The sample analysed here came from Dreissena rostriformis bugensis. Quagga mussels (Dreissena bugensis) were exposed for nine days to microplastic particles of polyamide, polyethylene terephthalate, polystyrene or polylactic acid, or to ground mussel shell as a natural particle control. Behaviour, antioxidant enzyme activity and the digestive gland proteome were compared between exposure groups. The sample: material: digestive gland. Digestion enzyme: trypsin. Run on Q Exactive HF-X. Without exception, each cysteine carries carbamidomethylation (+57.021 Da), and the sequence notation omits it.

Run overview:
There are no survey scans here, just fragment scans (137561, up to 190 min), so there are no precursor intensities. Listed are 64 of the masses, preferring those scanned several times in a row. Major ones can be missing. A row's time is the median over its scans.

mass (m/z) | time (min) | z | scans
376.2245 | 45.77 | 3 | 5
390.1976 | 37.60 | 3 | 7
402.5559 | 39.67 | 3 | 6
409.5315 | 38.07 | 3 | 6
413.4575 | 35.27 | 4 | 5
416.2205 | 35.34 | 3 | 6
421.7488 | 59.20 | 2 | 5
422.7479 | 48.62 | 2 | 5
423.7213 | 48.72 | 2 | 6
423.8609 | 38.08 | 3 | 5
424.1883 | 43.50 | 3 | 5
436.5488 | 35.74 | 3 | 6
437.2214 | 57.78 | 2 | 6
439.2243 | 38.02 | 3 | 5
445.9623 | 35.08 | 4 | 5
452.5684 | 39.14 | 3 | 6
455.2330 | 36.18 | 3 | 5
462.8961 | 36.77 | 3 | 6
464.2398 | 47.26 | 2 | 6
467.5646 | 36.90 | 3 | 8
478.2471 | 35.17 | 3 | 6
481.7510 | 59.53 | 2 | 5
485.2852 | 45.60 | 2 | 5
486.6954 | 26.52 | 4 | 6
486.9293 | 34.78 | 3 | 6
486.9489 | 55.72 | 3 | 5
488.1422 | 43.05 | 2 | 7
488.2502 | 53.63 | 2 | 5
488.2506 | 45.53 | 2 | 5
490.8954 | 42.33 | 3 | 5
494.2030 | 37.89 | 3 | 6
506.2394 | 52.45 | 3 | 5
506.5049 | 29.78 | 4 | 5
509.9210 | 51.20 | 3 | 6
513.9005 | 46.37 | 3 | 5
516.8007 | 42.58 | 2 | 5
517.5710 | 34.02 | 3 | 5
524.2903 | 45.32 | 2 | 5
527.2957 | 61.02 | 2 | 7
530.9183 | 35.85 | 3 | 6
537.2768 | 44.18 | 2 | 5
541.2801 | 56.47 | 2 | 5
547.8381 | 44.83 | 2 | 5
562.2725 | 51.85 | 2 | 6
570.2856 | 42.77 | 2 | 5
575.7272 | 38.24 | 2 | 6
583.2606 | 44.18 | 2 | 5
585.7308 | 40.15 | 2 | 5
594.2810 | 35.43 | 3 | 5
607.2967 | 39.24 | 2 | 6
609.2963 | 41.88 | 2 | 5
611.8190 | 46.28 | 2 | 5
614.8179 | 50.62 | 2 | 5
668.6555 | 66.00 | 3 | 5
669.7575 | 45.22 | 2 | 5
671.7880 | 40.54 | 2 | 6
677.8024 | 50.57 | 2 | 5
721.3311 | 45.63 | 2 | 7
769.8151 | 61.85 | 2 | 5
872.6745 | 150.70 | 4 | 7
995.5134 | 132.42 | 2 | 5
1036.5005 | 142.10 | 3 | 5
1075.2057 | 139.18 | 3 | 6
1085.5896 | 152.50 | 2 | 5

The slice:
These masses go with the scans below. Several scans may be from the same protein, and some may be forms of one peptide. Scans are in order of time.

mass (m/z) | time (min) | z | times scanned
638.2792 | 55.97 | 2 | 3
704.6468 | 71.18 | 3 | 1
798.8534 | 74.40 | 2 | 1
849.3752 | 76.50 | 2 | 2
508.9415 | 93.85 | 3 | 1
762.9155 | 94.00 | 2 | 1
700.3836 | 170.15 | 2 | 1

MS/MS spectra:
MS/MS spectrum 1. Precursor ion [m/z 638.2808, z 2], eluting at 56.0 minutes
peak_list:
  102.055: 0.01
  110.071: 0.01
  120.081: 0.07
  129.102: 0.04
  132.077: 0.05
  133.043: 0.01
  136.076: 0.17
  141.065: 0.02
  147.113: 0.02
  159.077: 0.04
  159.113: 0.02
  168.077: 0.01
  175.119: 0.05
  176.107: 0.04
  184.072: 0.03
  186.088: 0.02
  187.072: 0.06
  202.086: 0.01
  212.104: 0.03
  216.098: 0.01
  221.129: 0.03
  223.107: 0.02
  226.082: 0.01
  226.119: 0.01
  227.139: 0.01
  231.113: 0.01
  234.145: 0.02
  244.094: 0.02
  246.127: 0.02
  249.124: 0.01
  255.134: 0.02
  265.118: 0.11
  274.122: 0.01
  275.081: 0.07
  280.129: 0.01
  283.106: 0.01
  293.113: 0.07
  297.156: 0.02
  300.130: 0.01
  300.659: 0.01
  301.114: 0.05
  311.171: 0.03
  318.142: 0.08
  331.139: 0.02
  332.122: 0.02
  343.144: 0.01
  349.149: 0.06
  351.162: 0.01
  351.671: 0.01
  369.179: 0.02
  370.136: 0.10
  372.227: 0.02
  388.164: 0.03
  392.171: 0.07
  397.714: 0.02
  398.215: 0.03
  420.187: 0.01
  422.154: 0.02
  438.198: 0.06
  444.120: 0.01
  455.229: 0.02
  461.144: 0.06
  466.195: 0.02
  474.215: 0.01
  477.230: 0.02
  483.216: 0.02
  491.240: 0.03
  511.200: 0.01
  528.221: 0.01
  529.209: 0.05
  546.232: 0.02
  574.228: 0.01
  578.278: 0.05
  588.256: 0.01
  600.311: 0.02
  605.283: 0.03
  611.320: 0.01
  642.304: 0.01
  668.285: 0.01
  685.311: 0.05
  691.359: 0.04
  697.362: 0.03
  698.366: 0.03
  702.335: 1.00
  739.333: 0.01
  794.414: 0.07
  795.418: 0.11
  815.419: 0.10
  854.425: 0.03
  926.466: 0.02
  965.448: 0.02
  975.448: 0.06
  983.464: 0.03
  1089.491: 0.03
Sequence: GENCIPNVGCR (0.99)
From: Thioredoxin-like fold domain-containing protein (DPMN_007711, A0A9D4MXV2, Dreissena polymorpha)
Matched peaks: 175.119 (y1), 392.171 (y3), 491.240 (y4), 605.283 (y5), 702.335 (y6), 351.671 (y6++), 815.419 (y7), 975.448 (y8), 1089.491 (y9), 187.072 (b2), 301.114 (b3), 461.144 (b4), 574.228 (b5), 474.215 (y4-NH3), 588.256 (y5-NH3), 685.311 (y6-NH3), 283.106 (b3-H2O), 444.120 (b4-NH3), 159.077 (a2), 546.232 (a5), 212.104 (PN internal), 216.098 (EN-CO internal), 226.082 (EN-H2O internal), 244.094 (EN internal), 246.127 (CI-CO internal), 274.122 (CI internal), 275.081 (NC internal), 311.171 (PNV internal), 388.164 (NCI internal), 528.221 (PNVGC internal), 102.055 (E immonium), 133.043 (C(cam) immonium)

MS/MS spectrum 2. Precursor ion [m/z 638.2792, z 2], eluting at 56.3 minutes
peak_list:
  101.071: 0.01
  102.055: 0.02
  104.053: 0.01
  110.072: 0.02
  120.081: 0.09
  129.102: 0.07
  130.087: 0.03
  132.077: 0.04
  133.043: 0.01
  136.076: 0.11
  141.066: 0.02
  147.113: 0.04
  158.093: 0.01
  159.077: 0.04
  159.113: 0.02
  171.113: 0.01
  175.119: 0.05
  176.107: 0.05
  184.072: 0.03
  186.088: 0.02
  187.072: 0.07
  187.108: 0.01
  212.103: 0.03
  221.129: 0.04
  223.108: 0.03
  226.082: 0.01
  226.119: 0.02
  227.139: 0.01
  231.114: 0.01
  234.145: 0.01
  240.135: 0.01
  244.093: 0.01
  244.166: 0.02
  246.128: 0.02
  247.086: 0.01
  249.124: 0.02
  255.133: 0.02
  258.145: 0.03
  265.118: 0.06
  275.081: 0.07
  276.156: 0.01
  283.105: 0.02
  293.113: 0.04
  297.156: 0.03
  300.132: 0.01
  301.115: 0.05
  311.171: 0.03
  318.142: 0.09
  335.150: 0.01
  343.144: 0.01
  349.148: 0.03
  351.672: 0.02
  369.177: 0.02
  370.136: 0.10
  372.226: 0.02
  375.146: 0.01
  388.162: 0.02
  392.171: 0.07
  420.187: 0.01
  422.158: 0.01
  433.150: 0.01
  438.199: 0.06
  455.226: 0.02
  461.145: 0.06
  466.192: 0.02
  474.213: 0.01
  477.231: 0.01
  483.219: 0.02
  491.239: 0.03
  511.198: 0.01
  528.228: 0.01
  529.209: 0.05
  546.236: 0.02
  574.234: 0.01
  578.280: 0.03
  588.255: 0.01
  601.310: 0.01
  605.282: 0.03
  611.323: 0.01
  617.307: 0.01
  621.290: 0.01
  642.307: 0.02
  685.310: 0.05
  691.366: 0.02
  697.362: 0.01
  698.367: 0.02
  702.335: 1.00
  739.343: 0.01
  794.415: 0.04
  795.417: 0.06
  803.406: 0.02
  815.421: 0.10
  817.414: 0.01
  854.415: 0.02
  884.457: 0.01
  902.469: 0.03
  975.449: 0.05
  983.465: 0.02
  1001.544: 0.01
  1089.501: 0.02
The same precursor as scan 1 and at about the same time. Recurring here: scan 1's y3, y4, y5, y6, y6++, y7, y8 and y9.
Sequence: GENCIPNVGCR (0.99)
From: Thioredoxin-like fold domain-containing protein (DPMN_007711, A0A9D4MXV2, Dreissena polymorpha)
Matched peaks: 175.119 (y1), 335.150 (y2), 392.171 (y3), 491.239 (y4), 605.282 (y5), 702.335 (y6), 351.672 (y6++), 815.421 (y7), 975.449 (y8), 1089.501 (y9), 187.072 (b2), 301.115 (b3), 461.145 (b4), 574.234 (b5), 158.093 (y1-NH3), 375.146 (y3-NH3), 474.213 (y4-NH3), 588.255 (y5-NH3), 685.310 (y6-NH3), 283.105 (b3-H2O), 159.077 (a2), 433.150 (a4), 546.236 (a5), 212.103 (PN internal), 226.082 (EN-H2O internal), 244.093 (EN internal), 247.086 (NC-CO internal), 275.081 (NC internal), 311.171 (PNV internal), 528.228 (PNVGC internal), 102.055 (E immonium), 133.043 (C(cam) immonium)

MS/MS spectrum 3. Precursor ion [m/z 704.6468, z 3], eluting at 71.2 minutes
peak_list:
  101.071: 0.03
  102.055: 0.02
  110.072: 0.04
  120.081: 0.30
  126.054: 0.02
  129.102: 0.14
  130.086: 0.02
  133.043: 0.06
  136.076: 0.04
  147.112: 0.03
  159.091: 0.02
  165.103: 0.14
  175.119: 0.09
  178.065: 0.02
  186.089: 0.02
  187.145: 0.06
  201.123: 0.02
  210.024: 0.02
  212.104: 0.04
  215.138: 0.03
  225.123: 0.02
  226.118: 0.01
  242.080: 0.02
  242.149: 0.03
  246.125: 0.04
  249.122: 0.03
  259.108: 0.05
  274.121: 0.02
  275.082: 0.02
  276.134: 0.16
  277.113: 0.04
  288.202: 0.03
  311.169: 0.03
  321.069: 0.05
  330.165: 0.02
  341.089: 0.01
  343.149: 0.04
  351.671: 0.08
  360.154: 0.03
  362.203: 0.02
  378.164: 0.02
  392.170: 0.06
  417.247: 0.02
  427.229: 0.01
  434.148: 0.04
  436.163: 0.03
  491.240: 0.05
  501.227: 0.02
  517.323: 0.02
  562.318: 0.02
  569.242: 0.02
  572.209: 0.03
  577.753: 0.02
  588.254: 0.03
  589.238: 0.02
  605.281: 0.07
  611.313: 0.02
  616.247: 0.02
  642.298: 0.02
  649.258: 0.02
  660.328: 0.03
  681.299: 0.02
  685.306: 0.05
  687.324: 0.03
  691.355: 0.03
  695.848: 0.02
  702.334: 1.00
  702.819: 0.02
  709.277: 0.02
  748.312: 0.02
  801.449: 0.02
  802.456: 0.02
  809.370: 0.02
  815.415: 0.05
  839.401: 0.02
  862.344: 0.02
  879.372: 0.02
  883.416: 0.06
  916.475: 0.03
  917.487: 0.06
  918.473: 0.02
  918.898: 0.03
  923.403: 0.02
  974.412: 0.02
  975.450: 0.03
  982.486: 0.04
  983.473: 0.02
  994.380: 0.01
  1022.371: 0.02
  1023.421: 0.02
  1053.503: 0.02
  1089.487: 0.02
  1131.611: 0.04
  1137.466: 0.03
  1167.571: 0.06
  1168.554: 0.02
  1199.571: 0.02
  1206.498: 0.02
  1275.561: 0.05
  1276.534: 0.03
Compared with scan 1, this peptide measures about 836.37 Da heavier. The peaks in common include scan 1's y3, y4, y5, y6, y6++, y7, y8 and y9. Shifted by that mass: that scan's b2 to 1023.421 (b8 here), b3 to 1137.466 (b9 here).
Sequence: FQCCLKGENCIPNVGCR (0.99)
From: Thioredoxin-like fold domain-containing protein (DPMN_007711, A0A9D4MXV2, Dreissena polymorpha)
Matched peaks: 175.119 (y1), 392.170 (y3), 491.240 (y4), 246.125 (y4++), 605.281 (y5), 702.334 (y6), 351.671 (y6++), 815.415 (y7), 975.450 (y8), 1089.487 (y9), 1275.561 (y11), 918.898 (y15++), 276.134 (b2), 436.163 (b3), 709.277 (b5), 1023.421 (b8), 1137.466 (b9), 569.242 (b9++), 649.258 (b10++), 588.254 (y5-NH3), 685.306 (y6-NH3), 974.412 (y16-NH3++), 259.108 (b2-NH3), 212.104 (PN internal), 274.121 (CL internal), 275.082 (NC internal), 311.169 (PNV internal), 321.069 (CC internal), 434.148 (CCL internal), 101.071 (Q immonium), 102.055 (E immonium), 120.081 (F immonium), 133.043 (C(cam) immonium)

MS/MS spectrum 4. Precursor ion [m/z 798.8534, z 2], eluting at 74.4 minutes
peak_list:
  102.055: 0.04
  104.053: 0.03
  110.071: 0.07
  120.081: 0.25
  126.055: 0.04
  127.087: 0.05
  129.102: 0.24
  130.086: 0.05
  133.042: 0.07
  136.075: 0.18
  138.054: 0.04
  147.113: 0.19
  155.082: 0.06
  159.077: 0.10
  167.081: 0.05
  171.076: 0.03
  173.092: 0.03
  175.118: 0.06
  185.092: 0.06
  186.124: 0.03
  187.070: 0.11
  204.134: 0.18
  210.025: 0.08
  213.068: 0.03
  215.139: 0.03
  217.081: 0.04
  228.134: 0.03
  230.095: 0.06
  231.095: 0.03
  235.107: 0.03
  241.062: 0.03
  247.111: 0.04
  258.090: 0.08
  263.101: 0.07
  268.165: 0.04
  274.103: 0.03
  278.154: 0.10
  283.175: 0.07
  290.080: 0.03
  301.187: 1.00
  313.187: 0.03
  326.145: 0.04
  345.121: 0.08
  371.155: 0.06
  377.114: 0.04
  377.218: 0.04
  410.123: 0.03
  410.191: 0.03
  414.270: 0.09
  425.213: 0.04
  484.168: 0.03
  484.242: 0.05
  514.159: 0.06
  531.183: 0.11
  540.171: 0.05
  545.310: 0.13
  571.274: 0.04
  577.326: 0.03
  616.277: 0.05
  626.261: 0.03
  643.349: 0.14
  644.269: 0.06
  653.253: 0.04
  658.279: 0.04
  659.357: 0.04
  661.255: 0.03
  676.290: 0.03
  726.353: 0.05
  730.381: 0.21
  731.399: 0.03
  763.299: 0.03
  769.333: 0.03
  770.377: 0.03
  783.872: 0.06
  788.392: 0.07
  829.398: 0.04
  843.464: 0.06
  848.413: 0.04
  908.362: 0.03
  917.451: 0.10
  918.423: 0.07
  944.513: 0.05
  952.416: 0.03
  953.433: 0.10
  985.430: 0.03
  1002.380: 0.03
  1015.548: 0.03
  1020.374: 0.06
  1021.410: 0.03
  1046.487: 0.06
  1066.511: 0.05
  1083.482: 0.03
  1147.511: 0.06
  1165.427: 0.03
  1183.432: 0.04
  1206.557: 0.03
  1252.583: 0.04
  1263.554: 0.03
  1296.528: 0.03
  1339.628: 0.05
Sequence: CPSGEISCEYLPGK (0.99)
From: Thioredoxin-like fold domain-containing protein (DPMN_007711, A0A9D4MXV2, Dreissena polymorpha)
Matched peaks: 147.113 (y1), 204.134 (y2), 301.187 (y3), 414.270 (y4), 577.326 (y5), 953.433 (y8), 1066.511 (y9), 1252.583 (y11), 1339.628 (y12), 258.090 (b2), 345.121 (b3), 531.183 (b5), 644.269 (b6), 1020.374 (b9), 1183.432 (b10), 1296.528 (b11), 129.102 (y1-H2O), 130.086 (y1-NH3), 186.124 (y2-H2O), 283.175 (y3-H2O), 626.261 (b6-H2O), 1165.427 (b10-H2O), 133.042 (a1), 230.095 (a2), 616.277 (a6), 268.165 (LPG internal), 274.103 (SGE internal), 371.155 (PSGE internal), 377.114 (SCE internal), 484.242 (PSGEI internal), 540.171 (SCEY internal), 571.274 (PSGEIS internal), 102.055 (E immonium), 136.075 (Y immonium)

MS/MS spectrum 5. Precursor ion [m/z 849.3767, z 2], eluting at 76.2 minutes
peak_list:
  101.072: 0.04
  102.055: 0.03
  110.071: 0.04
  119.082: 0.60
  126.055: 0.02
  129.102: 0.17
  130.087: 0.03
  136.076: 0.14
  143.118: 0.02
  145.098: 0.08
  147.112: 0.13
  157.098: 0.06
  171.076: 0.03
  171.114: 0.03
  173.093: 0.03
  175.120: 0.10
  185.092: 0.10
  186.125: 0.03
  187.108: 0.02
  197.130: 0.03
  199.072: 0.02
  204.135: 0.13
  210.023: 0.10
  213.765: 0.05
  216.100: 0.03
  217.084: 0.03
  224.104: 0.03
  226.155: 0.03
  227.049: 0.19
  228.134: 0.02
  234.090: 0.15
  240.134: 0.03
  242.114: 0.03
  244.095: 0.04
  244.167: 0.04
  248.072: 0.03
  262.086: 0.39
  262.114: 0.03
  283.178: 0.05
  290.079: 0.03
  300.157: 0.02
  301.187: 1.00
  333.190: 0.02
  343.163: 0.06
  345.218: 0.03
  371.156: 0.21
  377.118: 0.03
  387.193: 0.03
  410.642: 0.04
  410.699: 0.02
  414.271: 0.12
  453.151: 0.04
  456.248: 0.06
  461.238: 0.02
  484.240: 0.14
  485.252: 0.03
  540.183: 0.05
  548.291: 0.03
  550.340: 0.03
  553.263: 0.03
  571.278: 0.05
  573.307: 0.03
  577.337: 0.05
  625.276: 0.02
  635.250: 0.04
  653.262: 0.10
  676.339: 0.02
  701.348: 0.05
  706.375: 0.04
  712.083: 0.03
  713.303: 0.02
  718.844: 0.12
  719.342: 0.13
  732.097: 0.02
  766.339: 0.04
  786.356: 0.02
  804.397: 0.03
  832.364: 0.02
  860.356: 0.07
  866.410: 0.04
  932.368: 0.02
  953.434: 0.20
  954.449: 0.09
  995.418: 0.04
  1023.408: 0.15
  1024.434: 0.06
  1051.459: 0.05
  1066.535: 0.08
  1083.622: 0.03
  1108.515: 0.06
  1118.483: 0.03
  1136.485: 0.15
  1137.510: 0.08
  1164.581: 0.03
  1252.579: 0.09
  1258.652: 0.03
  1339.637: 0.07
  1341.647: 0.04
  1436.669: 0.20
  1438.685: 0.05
Relative to scan 4, this peptide measures about 101.05 Da heavier. The peaks in common include that scan's y2, y3, y4, y5, y8, y9, y11 and y12.
Sequence: TCPSGEISCEYLPGK (0.99)
From: Thioredoxin-like fold domain-containing protein (DPMN_007711, A0A9D4MXV2, Dreissena polymorpha)
Matched peaks: 147.112 (y1), 204.135 (y2), 301.187 (y3), 414.271 (y4), 577.337 (y5), 706.375 (y6), 866.410 (y7), 953.434 (y8), 1066.535 (y9), 1252.579 (y11), 1339.637 (y12), 1436.669 (y13), 718.844 (y13++), 262.086 (b2), 832.364 (b8), 129.102 (y1-H2O), 130.087 (y1-NH3), 186.125 (y2-H2O), 187.108 (y2-NH3), 283.178 (y3-H2O), 234.090 (a2), 224.104 (PSG-H2O internal), 242.114 (PSG internal), 300.157 (GEI internal), 371.156 (PSGE internal), 484.240 (PSGEI internal), 102.055 (E immonium), 136.076 (Y immonium), 719.342 (y13++ 13C)

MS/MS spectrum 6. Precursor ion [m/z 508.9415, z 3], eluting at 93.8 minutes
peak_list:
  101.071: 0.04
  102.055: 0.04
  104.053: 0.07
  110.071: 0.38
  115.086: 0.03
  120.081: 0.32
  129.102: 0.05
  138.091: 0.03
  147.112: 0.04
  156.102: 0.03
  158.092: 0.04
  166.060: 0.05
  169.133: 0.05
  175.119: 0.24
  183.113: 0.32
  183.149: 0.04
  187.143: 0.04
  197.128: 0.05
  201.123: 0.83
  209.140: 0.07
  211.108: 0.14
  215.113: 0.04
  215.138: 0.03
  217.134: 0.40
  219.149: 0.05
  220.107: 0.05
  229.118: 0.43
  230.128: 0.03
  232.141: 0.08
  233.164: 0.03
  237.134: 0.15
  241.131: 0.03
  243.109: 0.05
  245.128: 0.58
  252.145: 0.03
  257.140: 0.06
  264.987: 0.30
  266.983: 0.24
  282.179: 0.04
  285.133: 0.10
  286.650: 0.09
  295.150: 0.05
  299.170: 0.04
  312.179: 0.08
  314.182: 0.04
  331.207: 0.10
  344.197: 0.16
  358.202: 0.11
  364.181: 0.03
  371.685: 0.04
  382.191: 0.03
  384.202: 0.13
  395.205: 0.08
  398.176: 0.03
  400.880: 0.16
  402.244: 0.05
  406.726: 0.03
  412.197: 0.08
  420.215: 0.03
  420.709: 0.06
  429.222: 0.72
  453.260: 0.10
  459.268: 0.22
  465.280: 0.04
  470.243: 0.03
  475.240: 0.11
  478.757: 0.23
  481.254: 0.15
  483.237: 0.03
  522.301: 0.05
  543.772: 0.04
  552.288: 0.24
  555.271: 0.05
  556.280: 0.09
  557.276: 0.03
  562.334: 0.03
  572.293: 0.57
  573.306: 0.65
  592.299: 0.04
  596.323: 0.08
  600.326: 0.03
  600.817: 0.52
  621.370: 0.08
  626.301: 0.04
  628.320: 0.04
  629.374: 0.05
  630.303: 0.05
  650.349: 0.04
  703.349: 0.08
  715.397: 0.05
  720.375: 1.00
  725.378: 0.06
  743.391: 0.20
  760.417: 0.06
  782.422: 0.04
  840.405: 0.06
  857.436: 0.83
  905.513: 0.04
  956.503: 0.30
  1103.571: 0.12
Sequence: LTLHMFPLPYHR (0.99)
From: Thioredoxin-like fold domain-containing protein (DPMN_007711, A0A9D4MXV2, Dreissena polymorpha)
Matched peaks: 175.119 (y1), 312.179 (y2), 475.240 (y3), 572.293 (y4), 286.650 (y4++), 782.422 (y6), 215.138 (b2), 465.280 (b4), 596.323 (b5), 743.391 (b6), 158.092 (y1-NH3), 295.150 (y2-NH3), 555.271 (y4-NH3), 197.128 (b2-H2O), 725.378 (b6-H2O), 187.143 (a2), 715.397 (a6), 104.053 (M immonium), 110.071 (H immonium), 120.081 (F immonium)
Likely co-fragmented peptide: EVVPFVHFNGAVGR (3+, m/z 509.94): 229.118 (b2), 232.141 (y2), 331.207 (y3), 402.244 (y4), 459.268 (y5), 573.306 (y6), 720.375 (y7), 857.436 (y8), 956.503 (y9), 1103.571 (y10)

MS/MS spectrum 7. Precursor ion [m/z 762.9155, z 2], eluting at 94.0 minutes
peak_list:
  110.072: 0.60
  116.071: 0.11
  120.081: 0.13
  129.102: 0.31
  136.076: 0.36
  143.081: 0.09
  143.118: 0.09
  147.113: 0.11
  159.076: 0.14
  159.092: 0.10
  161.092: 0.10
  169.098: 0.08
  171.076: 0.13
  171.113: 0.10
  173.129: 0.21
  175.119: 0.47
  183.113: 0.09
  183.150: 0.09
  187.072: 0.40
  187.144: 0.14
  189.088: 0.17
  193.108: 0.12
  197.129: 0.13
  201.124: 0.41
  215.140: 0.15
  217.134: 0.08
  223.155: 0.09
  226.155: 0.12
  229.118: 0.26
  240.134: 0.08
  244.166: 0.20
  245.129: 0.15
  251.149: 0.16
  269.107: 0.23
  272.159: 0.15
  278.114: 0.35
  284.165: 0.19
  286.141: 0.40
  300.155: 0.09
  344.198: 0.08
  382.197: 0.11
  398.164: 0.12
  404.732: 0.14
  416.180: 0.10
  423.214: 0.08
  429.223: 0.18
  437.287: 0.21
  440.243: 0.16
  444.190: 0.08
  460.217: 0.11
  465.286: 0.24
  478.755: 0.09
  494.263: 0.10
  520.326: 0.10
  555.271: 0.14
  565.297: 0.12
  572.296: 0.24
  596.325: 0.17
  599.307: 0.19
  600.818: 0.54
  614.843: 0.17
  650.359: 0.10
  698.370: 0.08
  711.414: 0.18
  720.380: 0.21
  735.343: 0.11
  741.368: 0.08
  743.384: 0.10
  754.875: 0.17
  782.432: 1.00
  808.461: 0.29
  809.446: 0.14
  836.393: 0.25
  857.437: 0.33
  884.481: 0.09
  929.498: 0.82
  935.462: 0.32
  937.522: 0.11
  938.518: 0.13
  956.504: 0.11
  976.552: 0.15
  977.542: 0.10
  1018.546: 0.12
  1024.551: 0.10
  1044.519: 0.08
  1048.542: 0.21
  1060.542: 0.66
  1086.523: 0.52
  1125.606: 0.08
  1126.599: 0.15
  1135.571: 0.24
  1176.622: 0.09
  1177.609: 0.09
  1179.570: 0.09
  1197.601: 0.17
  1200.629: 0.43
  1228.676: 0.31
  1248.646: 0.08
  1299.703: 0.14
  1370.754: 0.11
Same neutral mass as scan 6, in a different charge state and at about the same time. Shared peaks include scan 6's b2, b4, b5, y1, y4 and y6.
Sequence: LTLHMFPLPYHR (0.90)
From: Thioredoxin-like fold domain-containing protein (DPMN_007711, A0A9D4MXV2, Dreissena polymorpha)
Matched peaks: 175.119 (y1), 572.296 (y4), 782.432 (y6), 929.498 (y7), 1060.542 (y8), 1197.601 (y9), 599.307 (y9++), 215.140 (b2), 465.286 (b4), 596.325 (b5), 555.271 (y4-NH3), 197.129 (b2-H2O), 187.144 (a2), 437.287 (a4), 110.072 (H immonium), 120.081 (F immonium), 136.076 (Y immonium)

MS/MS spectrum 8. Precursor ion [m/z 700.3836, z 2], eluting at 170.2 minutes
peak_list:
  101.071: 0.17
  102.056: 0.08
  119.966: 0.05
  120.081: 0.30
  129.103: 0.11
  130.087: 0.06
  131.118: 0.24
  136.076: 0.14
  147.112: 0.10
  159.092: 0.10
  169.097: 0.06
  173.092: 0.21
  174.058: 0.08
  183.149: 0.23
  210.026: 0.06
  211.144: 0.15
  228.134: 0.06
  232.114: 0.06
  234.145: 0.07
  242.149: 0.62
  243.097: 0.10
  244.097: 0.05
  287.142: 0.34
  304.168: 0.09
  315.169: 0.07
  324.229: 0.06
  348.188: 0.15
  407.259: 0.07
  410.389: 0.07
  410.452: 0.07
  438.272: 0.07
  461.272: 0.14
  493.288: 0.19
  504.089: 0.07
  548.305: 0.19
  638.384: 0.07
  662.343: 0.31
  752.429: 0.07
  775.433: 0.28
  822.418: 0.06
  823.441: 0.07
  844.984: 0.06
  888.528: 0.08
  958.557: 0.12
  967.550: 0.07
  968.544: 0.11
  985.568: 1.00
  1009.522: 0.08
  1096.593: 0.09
Sequence: [Acetyl]-MLQPILNSLNSK (0.99)
From: Uncharacterized protein (DPMN_108673, A0A9D4QM97, Dreissena polymorpha)
Matched peaks: 147.112 (y1), 234.145 (y2), 348.188 (y3), 461.272 (y4), 548.305 (y5), 662.343 (y6), 775.433 (y7), 985.568 (y9), 493.288 (y9++), 174.058 (b1), 287.142 (b2), 129.103 (y1-H2O), 130.087 (y1-NH3), 967.550 (y9-H2O), 968.544 (y9-NH3), 1096.593 (y10-NH3), 183.149 (PI-CO internal), 211.144 (PI internal), 228.134 (LN internal), 242.149 (LQ internal), 315.169 (LNS internal), 324.229 (PIL internal), 438.272 (PILN internal), 638.384 (PILNSL internal), 101.071 (Q immonium)

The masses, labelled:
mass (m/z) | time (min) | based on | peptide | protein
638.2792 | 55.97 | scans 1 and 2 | GENCIPNVGCR | Thioredoxin-like fold domain-containing protein (A0A9D4MXV2)
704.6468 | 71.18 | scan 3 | FQCCLKGENCIPNVGCR | Thioredoxin-like fold domain-containing protein (A0A9D4MXV2)
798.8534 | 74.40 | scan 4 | CPSGEISCEYLPGK | Thioredoxin-like fold domain-containing protein (A0A9D4MXV2)
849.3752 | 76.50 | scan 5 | TCPSGEISCEYLPGK | Thioredoxin-like fold domain-containing protein (A0A9D4MXV2)
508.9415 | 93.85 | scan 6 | LTLHMFPLPYHR | Thioredoxin-like fold domain-containing protein (A0A9D4MXV2)
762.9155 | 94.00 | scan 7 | LTLHMFPLPYHR | Thioredoxin-like fold domain-containing protein (A0A9D4MXV2)
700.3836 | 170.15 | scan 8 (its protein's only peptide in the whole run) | [Acetyl]-MLQPILNSLNSK | Uncharacterized protein (A0A9D4QM97) (rests on one peptide)

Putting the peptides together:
- Scans 1, 2, 3, 4, 5, 6 and 7: 5 peptides of Thioredoxin-like fold domain-containing protein (DPMN_007711, A0A9D4MXV2, Dreissena polymorpha). These scans cover residues 74-85 and 220-251 of its 258 residues.